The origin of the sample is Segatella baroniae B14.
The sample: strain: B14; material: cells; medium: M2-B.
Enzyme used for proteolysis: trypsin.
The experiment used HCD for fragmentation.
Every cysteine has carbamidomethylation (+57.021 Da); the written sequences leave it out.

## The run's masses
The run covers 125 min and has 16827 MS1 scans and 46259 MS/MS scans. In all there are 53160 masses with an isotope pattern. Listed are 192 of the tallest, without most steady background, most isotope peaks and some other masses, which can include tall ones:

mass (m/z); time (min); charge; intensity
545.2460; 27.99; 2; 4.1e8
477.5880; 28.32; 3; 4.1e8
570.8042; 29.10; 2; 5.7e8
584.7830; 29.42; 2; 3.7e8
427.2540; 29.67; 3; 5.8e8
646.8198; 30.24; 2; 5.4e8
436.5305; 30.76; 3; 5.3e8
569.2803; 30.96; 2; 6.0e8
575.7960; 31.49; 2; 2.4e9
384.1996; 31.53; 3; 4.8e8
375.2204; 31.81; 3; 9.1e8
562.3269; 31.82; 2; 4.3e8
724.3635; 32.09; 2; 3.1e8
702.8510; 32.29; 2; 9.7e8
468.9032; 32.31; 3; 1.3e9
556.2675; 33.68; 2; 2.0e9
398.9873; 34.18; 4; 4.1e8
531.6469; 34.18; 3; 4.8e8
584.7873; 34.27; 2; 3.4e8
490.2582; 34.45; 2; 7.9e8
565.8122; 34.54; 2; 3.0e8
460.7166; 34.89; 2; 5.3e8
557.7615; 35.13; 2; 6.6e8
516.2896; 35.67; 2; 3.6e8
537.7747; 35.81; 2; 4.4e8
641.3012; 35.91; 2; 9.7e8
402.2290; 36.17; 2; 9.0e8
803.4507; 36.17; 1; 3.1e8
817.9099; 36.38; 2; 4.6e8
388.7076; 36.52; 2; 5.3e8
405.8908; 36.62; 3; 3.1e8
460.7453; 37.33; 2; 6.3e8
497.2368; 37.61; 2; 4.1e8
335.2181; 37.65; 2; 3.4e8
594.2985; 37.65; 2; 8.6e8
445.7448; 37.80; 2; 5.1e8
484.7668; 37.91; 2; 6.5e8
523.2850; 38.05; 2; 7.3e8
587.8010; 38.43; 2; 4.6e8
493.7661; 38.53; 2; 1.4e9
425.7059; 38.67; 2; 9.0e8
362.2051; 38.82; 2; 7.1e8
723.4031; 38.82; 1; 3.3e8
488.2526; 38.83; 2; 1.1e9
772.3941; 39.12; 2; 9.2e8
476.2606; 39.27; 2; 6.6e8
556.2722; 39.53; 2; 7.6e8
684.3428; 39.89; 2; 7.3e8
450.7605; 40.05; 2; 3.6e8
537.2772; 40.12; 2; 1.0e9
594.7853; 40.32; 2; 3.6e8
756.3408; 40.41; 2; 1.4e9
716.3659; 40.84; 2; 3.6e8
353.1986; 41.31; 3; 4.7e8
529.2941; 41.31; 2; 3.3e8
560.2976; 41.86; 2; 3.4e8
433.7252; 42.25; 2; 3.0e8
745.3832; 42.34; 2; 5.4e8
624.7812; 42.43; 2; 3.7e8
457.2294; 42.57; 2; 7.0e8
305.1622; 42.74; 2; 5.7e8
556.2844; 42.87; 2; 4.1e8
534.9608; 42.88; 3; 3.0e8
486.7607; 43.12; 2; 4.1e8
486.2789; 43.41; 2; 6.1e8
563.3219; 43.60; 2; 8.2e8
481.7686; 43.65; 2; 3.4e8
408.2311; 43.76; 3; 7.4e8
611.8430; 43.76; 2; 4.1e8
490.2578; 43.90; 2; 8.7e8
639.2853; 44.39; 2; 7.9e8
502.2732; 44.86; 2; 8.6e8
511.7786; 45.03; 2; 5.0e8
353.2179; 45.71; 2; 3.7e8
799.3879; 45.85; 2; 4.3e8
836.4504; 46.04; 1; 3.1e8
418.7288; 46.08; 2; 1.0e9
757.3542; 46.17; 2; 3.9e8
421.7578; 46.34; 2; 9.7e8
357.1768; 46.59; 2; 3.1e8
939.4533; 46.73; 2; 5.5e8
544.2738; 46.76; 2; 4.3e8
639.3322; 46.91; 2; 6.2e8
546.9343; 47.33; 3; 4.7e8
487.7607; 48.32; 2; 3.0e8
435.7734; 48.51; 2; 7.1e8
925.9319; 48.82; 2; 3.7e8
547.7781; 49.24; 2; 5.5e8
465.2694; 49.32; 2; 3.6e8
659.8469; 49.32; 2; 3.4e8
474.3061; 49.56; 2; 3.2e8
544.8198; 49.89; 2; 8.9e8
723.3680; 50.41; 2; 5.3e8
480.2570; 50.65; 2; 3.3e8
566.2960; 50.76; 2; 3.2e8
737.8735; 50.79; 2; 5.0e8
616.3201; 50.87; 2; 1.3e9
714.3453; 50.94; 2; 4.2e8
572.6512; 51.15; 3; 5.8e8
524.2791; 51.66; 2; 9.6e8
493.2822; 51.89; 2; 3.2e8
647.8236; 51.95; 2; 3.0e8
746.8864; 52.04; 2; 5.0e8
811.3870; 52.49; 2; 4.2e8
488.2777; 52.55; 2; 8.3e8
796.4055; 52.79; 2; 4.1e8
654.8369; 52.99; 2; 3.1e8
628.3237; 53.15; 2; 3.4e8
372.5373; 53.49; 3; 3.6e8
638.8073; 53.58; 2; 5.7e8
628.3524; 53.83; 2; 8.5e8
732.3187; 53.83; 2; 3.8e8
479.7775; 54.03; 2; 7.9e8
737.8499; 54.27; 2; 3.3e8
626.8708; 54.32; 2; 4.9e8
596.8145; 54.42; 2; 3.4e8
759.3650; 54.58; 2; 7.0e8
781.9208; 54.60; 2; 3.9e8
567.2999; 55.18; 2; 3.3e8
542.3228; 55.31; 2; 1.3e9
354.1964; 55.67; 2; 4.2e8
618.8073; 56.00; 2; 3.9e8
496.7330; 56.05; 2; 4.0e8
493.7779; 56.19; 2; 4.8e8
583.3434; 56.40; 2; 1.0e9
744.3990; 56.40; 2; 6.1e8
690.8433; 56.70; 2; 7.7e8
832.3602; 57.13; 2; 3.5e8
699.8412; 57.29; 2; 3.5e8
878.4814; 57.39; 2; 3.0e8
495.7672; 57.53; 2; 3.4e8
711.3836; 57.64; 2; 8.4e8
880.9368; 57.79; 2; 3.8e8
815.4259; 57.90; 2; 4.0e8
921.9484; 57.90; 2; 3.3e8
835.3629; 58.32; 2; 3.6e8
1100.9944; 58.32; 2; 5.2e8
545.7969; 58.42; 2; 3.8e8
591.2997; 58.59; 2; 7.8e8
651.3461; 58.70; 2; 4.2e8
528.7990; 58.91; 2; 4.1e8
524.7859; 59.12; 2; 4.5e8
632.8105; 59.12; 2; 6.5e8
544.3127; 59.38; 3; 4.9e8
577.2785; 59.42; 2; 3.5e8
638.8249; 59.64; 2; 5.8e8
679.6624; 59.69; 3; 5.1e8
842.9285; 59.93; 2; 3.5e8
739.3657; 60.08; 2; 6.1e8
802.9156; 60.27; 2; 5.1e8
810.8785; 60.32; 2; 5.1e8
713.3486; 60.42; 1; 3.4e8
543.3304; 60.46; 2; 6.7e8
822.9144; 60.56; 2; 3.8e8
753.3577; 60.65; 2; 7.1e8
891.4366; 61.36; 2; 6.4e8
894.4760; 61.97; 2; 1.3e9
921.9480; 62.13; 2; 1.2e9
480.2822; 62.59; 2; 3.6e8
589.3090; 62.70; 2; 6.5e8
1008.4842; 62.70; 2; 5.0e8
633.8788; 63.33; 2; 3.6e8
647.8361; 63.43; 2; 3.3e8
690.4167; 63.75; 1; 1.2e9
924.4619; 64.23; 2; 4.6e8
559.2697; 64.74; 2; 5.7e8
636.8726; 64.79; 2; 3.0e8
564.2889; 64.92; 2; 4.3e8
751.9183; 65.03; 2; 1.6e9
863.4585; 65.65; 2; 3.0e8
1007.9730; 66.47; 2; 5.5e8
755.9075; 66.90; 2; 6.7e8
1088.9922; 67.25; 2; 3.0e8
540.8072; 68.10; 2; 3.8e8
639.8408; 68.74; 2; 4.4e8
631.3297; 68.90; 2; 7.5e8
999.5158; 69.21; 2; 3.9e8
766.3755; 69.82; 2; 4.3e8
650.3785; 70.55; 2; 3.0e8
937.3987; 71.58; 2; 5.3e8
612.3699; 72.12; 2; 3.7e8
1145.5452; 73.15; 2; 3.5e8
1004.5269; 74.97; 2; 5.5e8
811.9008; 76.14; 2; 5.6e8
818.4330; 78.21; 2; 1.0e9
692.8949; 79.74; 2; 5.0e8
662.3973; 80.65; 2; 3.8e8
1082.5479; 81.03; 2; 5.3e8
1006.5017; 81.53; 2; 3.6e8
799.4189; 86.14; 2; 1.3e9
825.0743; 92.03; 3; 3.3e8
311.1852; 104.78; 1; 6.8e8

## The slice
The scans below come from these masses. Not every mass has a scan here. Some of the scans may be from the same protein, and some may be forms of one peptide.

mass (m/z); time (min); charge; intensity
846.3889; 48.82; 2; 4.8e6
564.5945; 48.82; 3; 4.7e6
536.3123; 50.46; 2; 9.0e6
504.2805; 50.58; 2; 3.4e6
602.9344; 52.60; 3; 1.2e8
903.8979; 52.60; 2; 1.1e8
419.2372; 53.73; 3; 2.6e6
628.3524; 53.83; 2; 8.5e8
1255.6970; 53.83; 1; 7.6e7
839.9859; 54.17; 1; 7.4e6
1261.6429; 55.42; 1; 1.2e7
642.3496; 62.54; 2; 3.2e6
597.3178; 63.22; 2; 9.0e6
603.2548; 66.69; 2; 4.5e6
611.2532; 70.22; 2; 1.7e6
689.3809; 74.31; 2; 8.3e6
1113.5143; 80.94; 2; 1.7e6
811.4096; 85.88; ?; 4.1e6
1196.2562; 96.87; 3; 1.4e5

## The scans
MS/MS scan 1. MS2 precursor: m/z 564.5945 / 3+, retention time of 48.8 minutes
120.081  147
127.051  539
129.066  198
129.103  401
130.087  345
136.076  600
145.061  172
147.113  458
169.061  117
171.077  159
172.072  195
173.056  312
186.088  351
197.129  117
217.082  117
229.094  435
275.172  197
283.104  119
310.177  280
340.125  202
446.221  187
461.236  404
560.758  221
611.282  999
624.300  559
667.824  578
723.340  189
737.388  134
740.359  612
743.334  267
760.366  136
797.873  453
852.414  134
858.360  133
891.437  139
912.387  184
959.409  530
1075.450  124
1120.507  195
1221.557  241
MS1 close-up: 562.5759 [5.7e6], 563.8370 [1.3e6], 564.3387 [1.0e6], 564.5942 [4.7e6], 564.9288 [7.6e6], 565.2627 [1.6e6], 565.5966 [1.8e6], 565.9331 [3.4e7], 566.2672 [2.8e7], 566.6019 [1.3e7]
Marked peaks: imm F 120.081, y1-H2O 129.103, y1-NH3 130.087, imm Y 136.076, a2 145.061, y1 147.113, b2 173.056, internal GQ 186.088, y2 310.177, b4-H2O 340.125, y6++ 446.221, y8++ 560.758, y9++ 611.282, y10++ 667.824, y11-NH3++ 723.340, y12++ 760.366, y6 891.437, y8 1120.507, y9 1221.557
Possible peptides:
  GDGQITNDDRYFYK - 99%
Protein: Outer membrane protein (PBR_0332, D8DXY3, Segatella baroniae)

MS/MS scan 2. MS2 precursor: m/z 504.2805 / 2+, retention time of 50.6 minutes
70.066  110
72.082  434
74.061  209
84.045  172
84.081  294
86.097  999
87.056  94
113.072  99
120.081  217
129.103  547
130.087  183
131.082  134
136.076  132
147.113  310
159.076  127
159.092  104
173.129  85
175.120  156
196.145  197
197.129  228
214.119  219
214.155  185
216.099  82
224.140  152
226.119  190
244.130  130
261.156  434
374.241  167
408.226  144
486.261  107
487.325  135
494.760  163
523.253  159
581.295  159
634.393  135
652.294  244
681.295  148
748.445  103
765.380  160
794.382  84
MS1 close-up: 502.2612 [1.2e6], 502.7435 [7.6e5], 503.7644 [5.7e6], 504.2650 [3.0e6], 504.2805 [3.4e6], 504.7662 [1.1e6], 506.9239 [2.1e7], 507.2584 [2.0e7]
Marked peaks: imm T 74.061, imm K-NH3 84.081, imm L/I 86.097, imm N 87.056, imm F 120.081, y1-H2O 129.103, y1-NH3 130.087, a2 131.082, y1 147.113, b2 159.076, y2-NH3 244.130, y2 261.156, y3 374.241, y4 487.325, y5 634.393
Possible peptides:
  ASTNFLINK - 99%
Protein: Outer membrane protein (PBR_0332, D8DXY3, Segatella baroniae)

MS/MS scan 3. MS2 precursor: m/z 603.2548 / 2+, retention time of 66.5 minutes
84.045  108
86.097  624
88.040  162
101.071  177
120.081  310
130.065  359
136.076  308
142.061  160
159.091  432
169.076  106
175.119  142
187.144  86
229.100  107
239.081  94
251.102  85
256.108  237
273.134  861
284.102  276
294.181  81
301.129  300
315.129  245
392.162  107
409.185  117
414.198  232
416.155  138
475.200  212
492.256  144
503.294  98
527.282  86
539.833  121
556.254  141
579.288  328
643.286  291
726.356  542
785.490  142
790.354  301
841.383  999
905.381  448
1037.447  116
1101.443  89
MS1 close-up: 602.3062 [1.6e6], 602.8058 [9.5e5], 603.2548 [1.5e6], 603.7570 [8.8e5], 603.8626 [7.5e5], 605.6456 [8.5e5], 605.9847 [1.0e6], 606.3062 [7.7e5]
Marked peaks: imm D 88.040, imm F 120.081, imm W 159.091, y1 175.119, a2 273.134, b2-NH3 284.102, b2 301.129, y3-NH3 392.162, y3 409.185, b3 416.155, y4-CH4SO 492.256, y4 556.254, y5-CH4SO 579.288, y5 643.286, y6-CH4SO 726.356, y6 790.354, y7-CH4SO 841.383, y7 905.381
Possible peptides:
  NWDFSFSM[Oxidation]R - 99%
Protein: Outer membrane protein (PBR_0332, D8DXY3, Segatella baroniae)

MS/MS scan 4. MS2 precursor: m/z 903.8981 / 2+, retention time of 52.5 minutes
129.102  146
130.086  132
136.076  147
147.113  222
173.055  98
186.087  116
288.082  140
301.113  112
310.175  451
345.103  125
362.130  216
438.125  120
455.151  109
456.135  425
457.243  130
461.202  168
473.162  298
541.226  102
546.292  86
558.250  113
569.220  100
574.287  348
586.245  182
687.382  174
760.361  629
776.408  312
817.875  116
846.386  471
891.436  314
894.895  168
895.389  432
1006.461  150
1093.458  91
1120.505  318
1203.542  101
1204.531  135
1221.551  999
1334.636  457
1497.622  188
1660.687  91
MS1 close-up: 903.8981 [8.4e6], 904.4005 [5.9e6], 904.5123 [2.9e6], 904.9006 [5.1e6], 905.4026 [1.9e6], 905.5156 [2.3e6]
Compared with scan 1, the neutral mass is about 115.02 Da heavier. Shared peaks include that scan's y1, y2, y6, y8, y9 and y12++. Shifted by that mass: scan 1's b2 to 288.082 (b3 here).
Marked peaks: y1-H2O 129.102, y1-NH3 130.086, imm Y 136.076, y1 147.113, b2 173.055, internal GQ 186.087, b3 288.082, internal DGQ 301.113, y2 310.175, b4 345.103, b5-H2O 455.151, b5-NH3 456.135, y3 457.243, b5 473.162, a6 558.250, b6-NH3 569.220, b6 586.245, y12++ 760.361, y5 776.408, y13++ 817.875, y14++ 846.386, y6 891.436, prec-H2O++ 894.895, prec-NH3++ 895.389, y7 1006.461, y8 1120.505, y9-H2O 1203.542, y9-NH3 1204.531, y9 1221.551, y10 1334.636, b13 1497.622, b14 1660.687
Possible peptides:
  N[Deamidated]GDGQITNDDRYFYK - 99%
Protein: Outer membrane protein (PBR_0332, D8DXY3, Segatella baroniae)

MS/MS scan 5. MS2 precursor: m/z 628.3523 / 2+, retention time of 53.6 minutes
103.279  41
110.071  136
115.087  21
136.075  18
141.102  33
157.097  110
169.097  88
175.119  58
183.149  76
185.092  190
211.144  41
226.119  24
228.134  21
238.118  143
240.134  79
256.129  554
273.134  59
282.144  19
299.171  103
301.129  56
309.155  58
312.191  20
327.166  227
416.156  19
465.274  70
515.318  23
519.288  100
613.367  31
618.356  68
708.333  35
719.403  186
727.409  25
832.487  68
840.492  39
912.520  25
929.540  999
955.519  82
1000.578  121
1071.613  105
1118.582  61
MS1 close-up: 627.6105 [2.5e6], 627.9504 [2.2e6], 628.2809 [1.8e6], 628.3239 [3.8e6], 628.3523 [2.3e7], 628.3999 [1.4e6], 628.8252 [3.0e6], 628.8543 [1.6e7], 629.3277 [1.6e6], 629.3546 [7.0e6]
Marked peaks: internal PA-CO 141.102, a2 157.097, internal PA 169.097, y1 175.119, internal PI-CO 183.149, b2 185.092, internal PI 211.144, a3 228.134, b3-H2O 238.118, internal PAA 240.134, b3 256.129, a4 299.171, b4-H2O 309.155, internal PIT 312.191, b4 327.166, y9++ 465.274, y5 519.288, y6 618.356, y7 719.403, y8 832.487, y9-NH3 912.520, y9 929.540, y10 1000.578, y11 1071.613
Possible peptides:
  SPAAPITVGLSSR - 99%
Protein: Outer membrane protein (PBR_0332, D8DXY3, Segatella baroniae)
Probable second peptide in the scan: HYDINPIIDR, 2+, precursor 628.32. Ions: b2 301.129, b3 416.156, y5 613.367, y6 727.409, y7 840.492, y8 955.519, y9 1118.582

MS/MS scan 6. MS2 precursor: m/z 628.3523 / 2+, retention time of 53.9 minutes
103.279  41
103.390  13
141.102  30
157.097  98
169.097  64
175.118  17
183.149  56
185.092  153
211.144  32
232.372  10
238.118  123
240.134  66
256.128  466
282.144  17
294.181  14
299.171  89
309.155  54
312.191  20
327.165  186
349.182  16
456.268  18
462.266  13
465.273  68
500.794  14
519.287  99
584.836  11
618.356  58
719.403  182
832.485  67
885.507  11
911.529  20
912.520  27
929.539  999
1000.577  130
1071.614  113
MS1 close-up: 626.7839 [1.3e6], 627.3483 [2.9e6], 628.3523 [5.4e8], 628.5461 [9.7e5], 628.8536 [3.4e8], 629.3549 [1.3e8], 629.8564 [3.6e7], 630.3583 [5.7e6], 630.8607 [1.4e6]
The same precursor as scan 5 and at about the same time. Recurring here: that scan's y5, y6, y7, y8, y9, y9++, y10 and y11.
Marked peaks: internal PA-CO 141.102, a2 157.097, internal PA 169.097, y1 175.118, internal PI-CO 183.149, b2 185.092, internal PI 211.144, b3-H2O 238.118, internal PAA 240.134, b3 256.128, internal PIT-H2O 294.181, a4 299.171, b4-H2O 309.155, internal PIT 312.191, b4 327.165, y3 349.182, y9-H2O++ 456.268, y4 462.266, y9++ 465.273, y10++ 500.794, y5 519.287, y12++ 584.836, y6 618.356, y7 719.403, y8 832.485, y9-H2O 911.529, y9-NH3 912.520, y9 929.539, y10 1000.577, y11 1071.614
Possible peptides:
  SPAAPITVGLSSR - 99%
Protein: Outer membrane protein (PBR_0332, D8DXY3, Segatella baroniae)

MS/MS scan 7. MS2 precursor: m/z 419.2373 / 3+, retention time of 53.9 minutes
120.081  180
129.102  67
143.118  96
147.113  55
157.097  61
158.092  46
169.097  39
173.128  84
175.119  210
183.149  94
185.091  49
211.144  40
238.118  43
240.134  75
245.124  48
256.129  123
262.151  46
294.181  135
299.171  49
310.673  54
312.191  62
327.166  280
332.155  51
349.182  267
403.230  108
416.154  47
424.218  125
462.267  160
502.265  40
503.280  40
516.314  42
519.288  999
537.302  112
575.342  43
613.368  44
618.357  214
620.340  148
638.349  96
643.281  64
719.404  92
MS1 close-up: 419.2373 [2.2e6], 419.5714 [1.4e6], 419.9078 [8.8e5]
Same neutral mass as scan 5, in a different charge state and at about the same time. The peaks in common include that scan's b2, b3, b4, y1, y5, y6 and y7.
Marked peaks: a2 157.097, y1-NH3 158.092, internal PA 169.097, y1 175.119, internal PI-CO 183.149, b2 185.091, internal PI 211.144, b3-H2O 238.118, internal PAA 240.134, y2-NH3 245.124, b3 256.129, y2 262.151, internal PIT-H2O 294.181, a4 299.171, internal PIT 312.191, b4 327.166, y3-NH3 332.155, y3 349.182, b5 424.218, y4 462.267, y5-NH3 502.265, y5 519.288, b6 537.302, y6 618.357, b7-H2O 620.340, b7 638.349, y7 719.404
Possible peptides:
  SPAAPITVGLSSR - 99%
Protein: Outer membrane protein (PBR_0332, D8DXY3, Segatella baroniae)
Probable second peptide in the scan: HYDINPIIDR, 3+, precursor 419.22. Ions: y3 403.230, b3 416.154, y4 516.314, y5 613.368, b5 643.281

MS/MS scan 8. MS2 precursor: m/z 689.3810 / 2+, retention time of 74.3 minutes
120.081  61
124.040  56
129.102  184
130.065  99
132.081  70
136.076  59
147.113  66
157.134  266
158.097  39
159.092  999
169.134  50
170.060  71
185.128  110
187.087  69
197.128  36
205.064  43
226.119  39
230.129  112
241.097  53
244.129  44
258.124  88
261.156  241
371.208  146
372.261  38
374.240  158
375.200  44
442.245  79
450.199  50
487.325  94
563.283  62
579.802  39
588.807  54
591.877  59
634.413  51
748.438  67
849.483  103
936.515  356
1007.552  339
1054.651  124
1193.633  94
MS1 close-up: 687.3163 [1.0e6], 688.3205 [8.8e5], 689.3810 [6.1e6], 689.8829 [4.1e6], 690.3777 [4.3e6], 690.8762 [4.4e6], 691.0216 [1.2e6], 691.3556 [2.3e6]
Against scan 2, this peptide measures about 370.20 Da heavier. Recurring here: that scan's y1, y2, y3 and y4.
Marked peaks: imm F 120.081, y1-H2O 129.102, y1 147.113, a2 157.134, imm W 159.092, b2 185.128, internal WA-CO 230.129, y2-NH3 244.129, internal WA 258.124, y2 261.156, b3 371.208, y3 374.240, internal NFL 375.200, b4 442.245, internal STNF 450.199, y4 487.325, y10-NH3++ 588.807, y6 748.438, y7 849.483, y8 936.515, y9 1007.552, y10 1193.633
Possible peptides:
  ALWASTNFLINK - 99%
Protein: Outer membrane protein (PBR_0332, D8DXY3, Segatella baroniae)

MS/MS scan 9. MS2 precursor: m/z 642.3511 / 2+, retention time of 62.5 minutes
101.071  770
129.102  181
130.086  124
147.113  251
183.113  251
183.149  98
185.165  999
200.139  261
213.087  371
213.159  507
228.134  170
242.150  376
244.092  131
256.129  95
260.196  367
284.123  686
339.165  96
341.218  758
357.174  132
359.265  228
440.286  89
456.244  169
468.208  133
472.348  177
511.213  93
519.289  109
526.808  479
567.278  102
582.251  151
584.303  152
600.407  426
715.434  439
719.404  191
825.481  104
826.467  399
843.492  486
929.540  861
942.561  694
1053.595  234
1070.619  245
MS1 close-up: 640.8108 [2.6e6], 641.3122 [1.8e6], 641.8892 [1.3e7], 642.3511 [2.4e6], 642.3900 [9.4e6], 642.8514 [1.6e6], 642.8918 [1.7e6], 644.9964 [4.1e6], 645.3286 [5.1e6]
Marked peaks: b2 213.087, a3 256.129, b3 284.123, y5 519.289, y7 719.404, y9 929.540, y11-H2O 1053.595
Possible peptides:
  S[Formyl]PAAPITVGLSSR - 25%
  [Formyl]-SPAAPITVGLSSR - 10%
Protein: Outer membrane protein (PBR_0332, D8DXY3, Segatella baroniae), if the peptide is right

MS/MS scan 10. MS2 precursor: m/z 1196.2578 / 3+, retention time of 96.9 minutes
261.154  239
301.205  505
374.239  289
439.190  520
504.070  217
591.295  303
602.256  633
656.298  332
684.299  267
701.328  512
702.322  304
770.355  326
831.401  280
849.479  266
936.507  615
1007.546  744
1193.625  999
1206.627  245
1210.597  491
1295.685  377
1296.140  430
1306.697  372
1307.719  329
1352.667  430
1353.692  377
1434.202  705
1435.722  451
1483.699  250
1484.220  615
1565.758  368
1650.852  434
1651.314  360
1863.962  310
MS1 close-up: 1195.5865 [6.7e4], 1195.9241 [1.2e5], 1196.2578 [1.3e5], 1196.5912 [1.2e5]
Marked peaks: y2 261.154, y3 374.239, b5-NH3 439.190, b6-NH3 602.256, b7-NH3 701.328, y7 849.479, y8 936.507, y9 1007.546, y10 1193.625, y22++ 1210.597, y11 1306.697, y27++ 1484.220, y28++ 1565.758, y15 1650.852, y30++ 1651.314, y17 1863.962
Possible peptides:
  GNIGNYVYDAVSQGFHNVSAN[Deamidated]ALWASTNFLINK picked at isotope +1 - 80%
  GNIGNYVYDAVSQGFHN[Deamidated]VSANALWASTNFLINK picked at isotope +1 - 5%
Protein: Outer membrane protein (PBR_0332, D8DXY3, Segatella baroniae)

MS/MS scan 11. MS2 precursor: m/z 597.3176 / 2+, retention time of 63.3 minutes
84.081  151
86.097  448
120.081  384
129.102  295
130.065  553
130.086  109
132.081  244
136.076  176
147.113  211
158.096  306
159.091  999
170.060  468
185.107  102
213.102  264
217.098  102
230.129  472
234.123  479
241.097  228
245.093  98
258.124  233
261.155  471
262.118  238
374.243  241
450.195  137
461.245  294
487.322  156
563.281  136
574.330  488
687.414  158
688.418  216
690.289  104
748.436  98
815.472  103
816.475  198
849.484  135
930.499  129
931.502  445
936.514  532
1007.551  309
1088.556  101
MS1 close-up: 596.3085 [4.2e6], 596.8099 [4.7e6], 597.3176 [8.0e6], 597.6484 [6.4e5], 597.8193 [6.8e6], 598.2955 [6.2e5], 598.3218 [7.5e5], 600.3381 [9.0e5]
Relative to scan 8, this peptide measures about 184.13 Da lighter. Shared peaks include scan 8's y1, y2, y3, y4, y6, y7, y8 and y9. Moved by the same mass: scan 8's b4 to 258.124 (b2 here).
Marked peaks: imm K-NH3 84.081, imm L/I 86.097, imm F 120.081, y1-H2O 129.102, y1-NH3 130.086, y1 147.113, imm W 159.091, a2 230.129, internal NF-CO 234.123, b2 258.124, y2 261.155, internal NF 262.118, y3 374.243, internal STNF 450.195, y4 487.322, b6-NH3 690.289, y6 748.436, y7 849.484, y8 936.514, y9 1007.551
Possible peptides:
  WASTNFLINK - 99%
Protein: Outer membrane protein (PBR_0332, D8DXY3, Segatella baroniae)

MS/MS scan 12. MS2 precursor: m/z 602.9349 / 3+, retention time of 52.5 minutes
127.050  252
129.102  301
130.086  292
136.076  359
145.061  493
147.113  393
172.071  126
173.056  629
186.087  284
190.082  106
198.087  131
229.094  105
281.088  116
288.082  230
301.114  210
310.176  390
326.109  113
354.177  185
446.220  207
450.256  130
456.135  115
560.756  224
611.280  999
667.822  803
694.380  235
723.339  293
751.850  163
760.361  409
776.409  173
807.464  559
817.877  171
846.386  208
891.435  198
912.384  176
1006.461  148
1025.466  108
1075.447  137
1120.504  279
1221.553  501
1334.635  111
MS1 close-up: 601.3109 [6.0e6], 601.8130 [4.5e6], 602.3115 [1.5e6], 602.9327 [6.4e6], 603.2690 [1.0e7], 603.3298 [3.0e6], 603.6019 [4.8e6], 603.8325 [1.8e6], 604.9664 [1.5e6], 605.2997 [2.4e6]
The same neutral mass as scan 4, in a different charge state and at about the same time. The peaks in common include scan 4's y6, y7, y8, y9, y10, y12++, y13++ and y14++.
Marked peaks: y1-H2O 129.102, y1-NH3 130.086, imm Y 136.076, a2 145.061, y1 147.113, b2 173.056, internal GQ 186.087, b3 288.082, internal DGQ 301.114, y2 310.176, y6++ 446.220, b5-NH3 456.135, y8++ 560.756, y9++ 611.280, y10++ 667.822, y11-NH3++ 723.339, y12-NH3++ 751.850, y12++ 760.361, y5 776.409, y13++ 817.877, y14++ 846.386, y6 891.435, y7 1006.461, y8 1120.504, y9 1221.553, y10 1334.635
Possible peptides:
  N[Deamidated]GDGQITNDDRYFYK - 98%
Protein: Outer membrane protein (PBR_0332, D8DXY3, Segatella baroniae)

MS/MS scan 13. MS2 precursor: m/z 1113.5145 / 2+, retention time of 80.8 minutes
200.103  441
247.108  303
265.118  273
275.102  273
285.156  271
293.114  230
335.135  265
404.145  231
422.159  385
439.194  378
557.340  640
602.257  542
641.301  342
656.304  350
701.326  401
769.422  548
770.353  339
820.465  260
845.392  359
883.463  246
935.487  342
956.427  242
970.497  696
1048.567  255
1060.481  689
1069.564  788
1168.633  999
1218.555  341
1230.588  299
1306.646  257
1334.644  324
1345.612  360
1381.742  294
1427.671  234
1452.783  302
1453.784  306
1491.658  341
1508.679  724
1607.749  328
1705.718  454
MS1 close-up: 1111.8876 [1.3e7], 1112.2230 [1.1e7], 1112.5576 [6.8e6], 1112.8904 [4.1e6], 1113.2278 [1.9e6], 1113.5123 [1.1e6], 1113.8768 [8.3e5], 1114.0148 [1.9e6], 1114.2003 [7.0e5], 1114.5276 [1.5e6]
Marked peaks: b3 285.156, internal GNY 335.135, b5-NH3 439.194, b6-NH3 602.257, y6 641.301, b7-NH3 701.326, y7-H2O 770.353, y8 845.392, y9-NH3 956.427, y10 1060.481, y12 1230.588, y13 1345.612, y14-NH3 1491.658, y14 1508.679, y15 1607.749
Possible peptides:
  GNIGNYVYDAVSQGFHNVSAN - 90%
Protein: Outer membrane protein (PBR_0332, D8DXY3, Segatella baroniae)

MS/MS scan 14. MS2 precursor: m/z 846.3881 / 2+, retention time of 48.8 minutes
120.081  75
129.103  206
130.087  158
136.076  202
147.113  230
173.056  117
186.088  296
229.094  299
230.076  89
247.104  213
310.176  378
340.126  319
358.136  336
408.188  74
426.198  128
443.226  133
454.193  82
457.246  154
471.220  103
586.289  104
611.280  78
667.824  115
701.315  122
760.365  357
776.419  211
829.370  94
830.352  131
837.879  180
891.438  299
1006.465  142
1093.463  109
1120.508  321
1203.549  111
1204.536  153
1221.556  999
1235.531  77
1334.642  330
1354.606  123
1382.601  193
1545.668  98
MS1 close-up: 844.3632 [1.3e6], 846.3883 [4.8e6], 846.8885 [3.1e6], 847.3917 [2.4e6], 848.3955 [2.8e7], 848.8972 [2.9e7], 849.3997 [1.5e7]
The same neutral mass as scan 1, at another charge and at about the same time. Shared peaks include that scan's y1, y2, y6, y8, y9, y9++, y10++ and y12++.
Marked peaks: imm F 120.081, y1-H2O 129.103, y1-NH3 130.087, imm Y 136.076, y1 147.113, b2 173.056, internal GQ 186.088, b3 230.076, y2 310.176, b4-H2O 340.126, b4 358.136, a5 443.226, b5-NH3 454.193, y3 457.246, b5 471.220, y9++ 611.280, y10++ 667.824, y12++ 760.365, prec-NH3++ 837.879, y6 891.438, y7 1006.465, y8 1120.508, y9-H2O 1203.549, y9-NH3 1204.536, y9 1221.556, b11 1235.531, y10 1334.642, a12 1354.606, b12 1382.601, b13 1545.668
Possible peptides:
  GDGQITNDDRYFYK - 99%
Protein: Outer membrane protein (PBR_0332, D8DXY3, Segatella baroniae)

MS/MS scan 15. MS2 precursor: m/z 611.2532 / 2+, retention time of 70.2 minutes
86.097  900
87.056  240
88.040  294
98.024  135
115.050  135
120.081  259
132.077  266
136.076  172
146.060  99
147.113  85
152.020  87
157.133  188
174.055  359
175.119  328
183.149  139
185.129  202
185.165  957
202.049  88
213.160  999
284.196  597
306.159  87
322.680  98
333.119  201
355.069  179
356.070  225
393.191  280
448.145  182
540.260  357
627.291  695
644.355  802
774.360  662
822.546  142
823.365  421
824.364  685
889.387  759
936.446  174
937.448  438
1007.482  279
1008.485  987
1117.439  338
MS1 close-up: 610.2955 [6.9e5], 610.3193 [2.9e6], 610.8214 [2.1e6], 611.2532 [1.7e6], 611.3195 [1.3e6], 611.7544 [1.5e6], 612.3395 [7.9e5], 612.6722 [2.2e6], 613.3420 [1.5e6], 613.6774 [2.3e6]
Marked peaks: a1 87.056, imm D 88.040, imm F 120.081, y1 175.119, y2 306.159, b2 333.119, y3 393.191, b3 448.145, y4 540.260, y5 627.291, y6 774.360, y7 889.387
Possible peptides:
  NW[Dioxidation]DFSFSMR - 90%
Protein: Outer membrane protein (PBR_0332, D8DXY3, Segatella baroniae)

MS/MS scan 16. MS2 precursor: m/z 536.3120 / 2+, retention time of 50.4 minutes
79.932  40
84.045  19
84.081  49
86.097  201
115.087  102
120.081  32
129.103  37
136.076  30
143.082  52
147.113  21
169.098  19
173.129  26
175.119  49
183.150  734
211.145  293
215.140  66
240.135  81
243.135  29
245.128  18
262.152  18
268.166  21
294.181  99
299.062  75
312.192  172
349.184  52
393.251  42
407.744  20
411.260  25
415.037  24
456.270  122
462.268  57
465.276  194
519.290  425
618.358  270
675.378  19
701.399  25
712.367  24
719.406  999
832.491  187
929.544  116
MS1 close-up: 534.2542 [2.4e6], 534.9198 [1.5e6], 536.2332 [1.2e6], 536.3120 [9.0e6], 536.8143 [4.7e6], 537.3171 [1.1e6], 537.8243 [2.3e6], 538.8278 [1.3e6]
Against scan 5, the neutral mass is about 184.08 Da lighter. Recurring here: scan 5's y1, y5, y6, y7, y8, y9 and y9++. Moved by the same mass: that scan's b4 to 143.082 (b2 here).
Marked peaks: imm L/I 86.097, a2 115.087, b2 143.082, internal AP 169.098, y1 175.119, internal PI-CO 183.150, internal PI 211.145, internal IT 215.140, b3 240.135, y2-NH3 245.128, y2 262.152, internal PIT-H2O 294.181, internal PIT 312.192, y3 349.184, y8-H2O++ 407.744, internal PITV 411.260, y9-H2O++ 456.270, y4 462.268, y9++ 465.276, y5 519.290, y6 618.358, y7-H2O 701.399, y7 719.406, y8 832.491, y9 929.544
Possible peptides:
  AAPITVGLSSR - 99%
Protein: Outer membrane protein (PBR_0332, D8DXY3, Segatella baroniae)

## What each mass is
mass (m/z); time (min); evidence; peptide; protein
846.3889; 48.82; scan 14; GDGQITNDDRYFYK; Outer membrane protein (D8DXY3)
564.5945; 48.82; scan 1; GDGQITNDDRYFYK; Outer membrane protein (D8DXY3)
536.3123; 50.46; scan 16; AAPITVGLSSR; Outer membrane protein (D8DXY3)
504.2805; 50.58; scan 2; ASTNFLINK; Outer membrane protein (D8DXY3)
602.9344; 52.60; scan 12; N[Deamidated]GDGQITNDDRYFYK; Outer membrane protein (D8DXY3)
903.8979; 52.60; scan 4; N[Deamidated]GDGQITNDDRYFYK; Outer membrane protein (D8DXY3)
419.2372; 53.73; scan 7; SPAAPITVGLSSR; Outer membrane protein (D8DXY3)
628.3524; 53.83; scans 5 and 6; SPAAPITVGLSSR; Outer membrane protein (D8DXY3)
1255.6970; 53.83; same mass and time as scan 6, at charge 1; SPAAPITVGLSSR; Outer membrane protein (D8DXY3)
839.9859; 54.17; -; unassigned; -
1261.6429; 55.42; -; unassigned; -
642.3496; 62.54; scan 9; S[Formyl]PAAPITVGLSSR (only a guess); Outer membrane protein (D8DXY3), if the peptide is right
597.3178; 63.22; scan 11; WASTNFLINK; Outer membrane protein (D8DXY3)
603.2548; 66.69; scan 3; NWDFSFSM[Oxidation]R; Outer membrane protein (D8DXY3)
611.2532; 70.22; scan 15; NW[Dioxidation]DFSFSMR; Outer membrane protein (D8DXY3)
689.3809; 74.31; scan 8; ALWASTNFLINK; Outer membrane protein (D8DXY3)
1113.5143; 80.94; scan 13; GNIGNYVYDAVSQGFHNVSAN; Outer membrane protein (D8DXY3)
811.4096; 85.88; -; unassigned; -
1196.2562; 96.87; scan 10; GNIGNYVYDAVSQGFHNVSAN[Deamidated]ALWASTNFLINK picked at isotope +1 (uncertain); Outer membrane protein (D8DXY3)

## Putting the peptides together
- Scans 1, 2, 3, 4, 5, 6, 7, 8, 10, 11, 12, 13, 14, 15 and 16: 10 peptides of Outer membrane protein (PBR_0332, D8DXY3, Segatella baroniae). These scans cover residues 858-885 and 890-931 of its 1030 residues. Scan 9 may belong here too.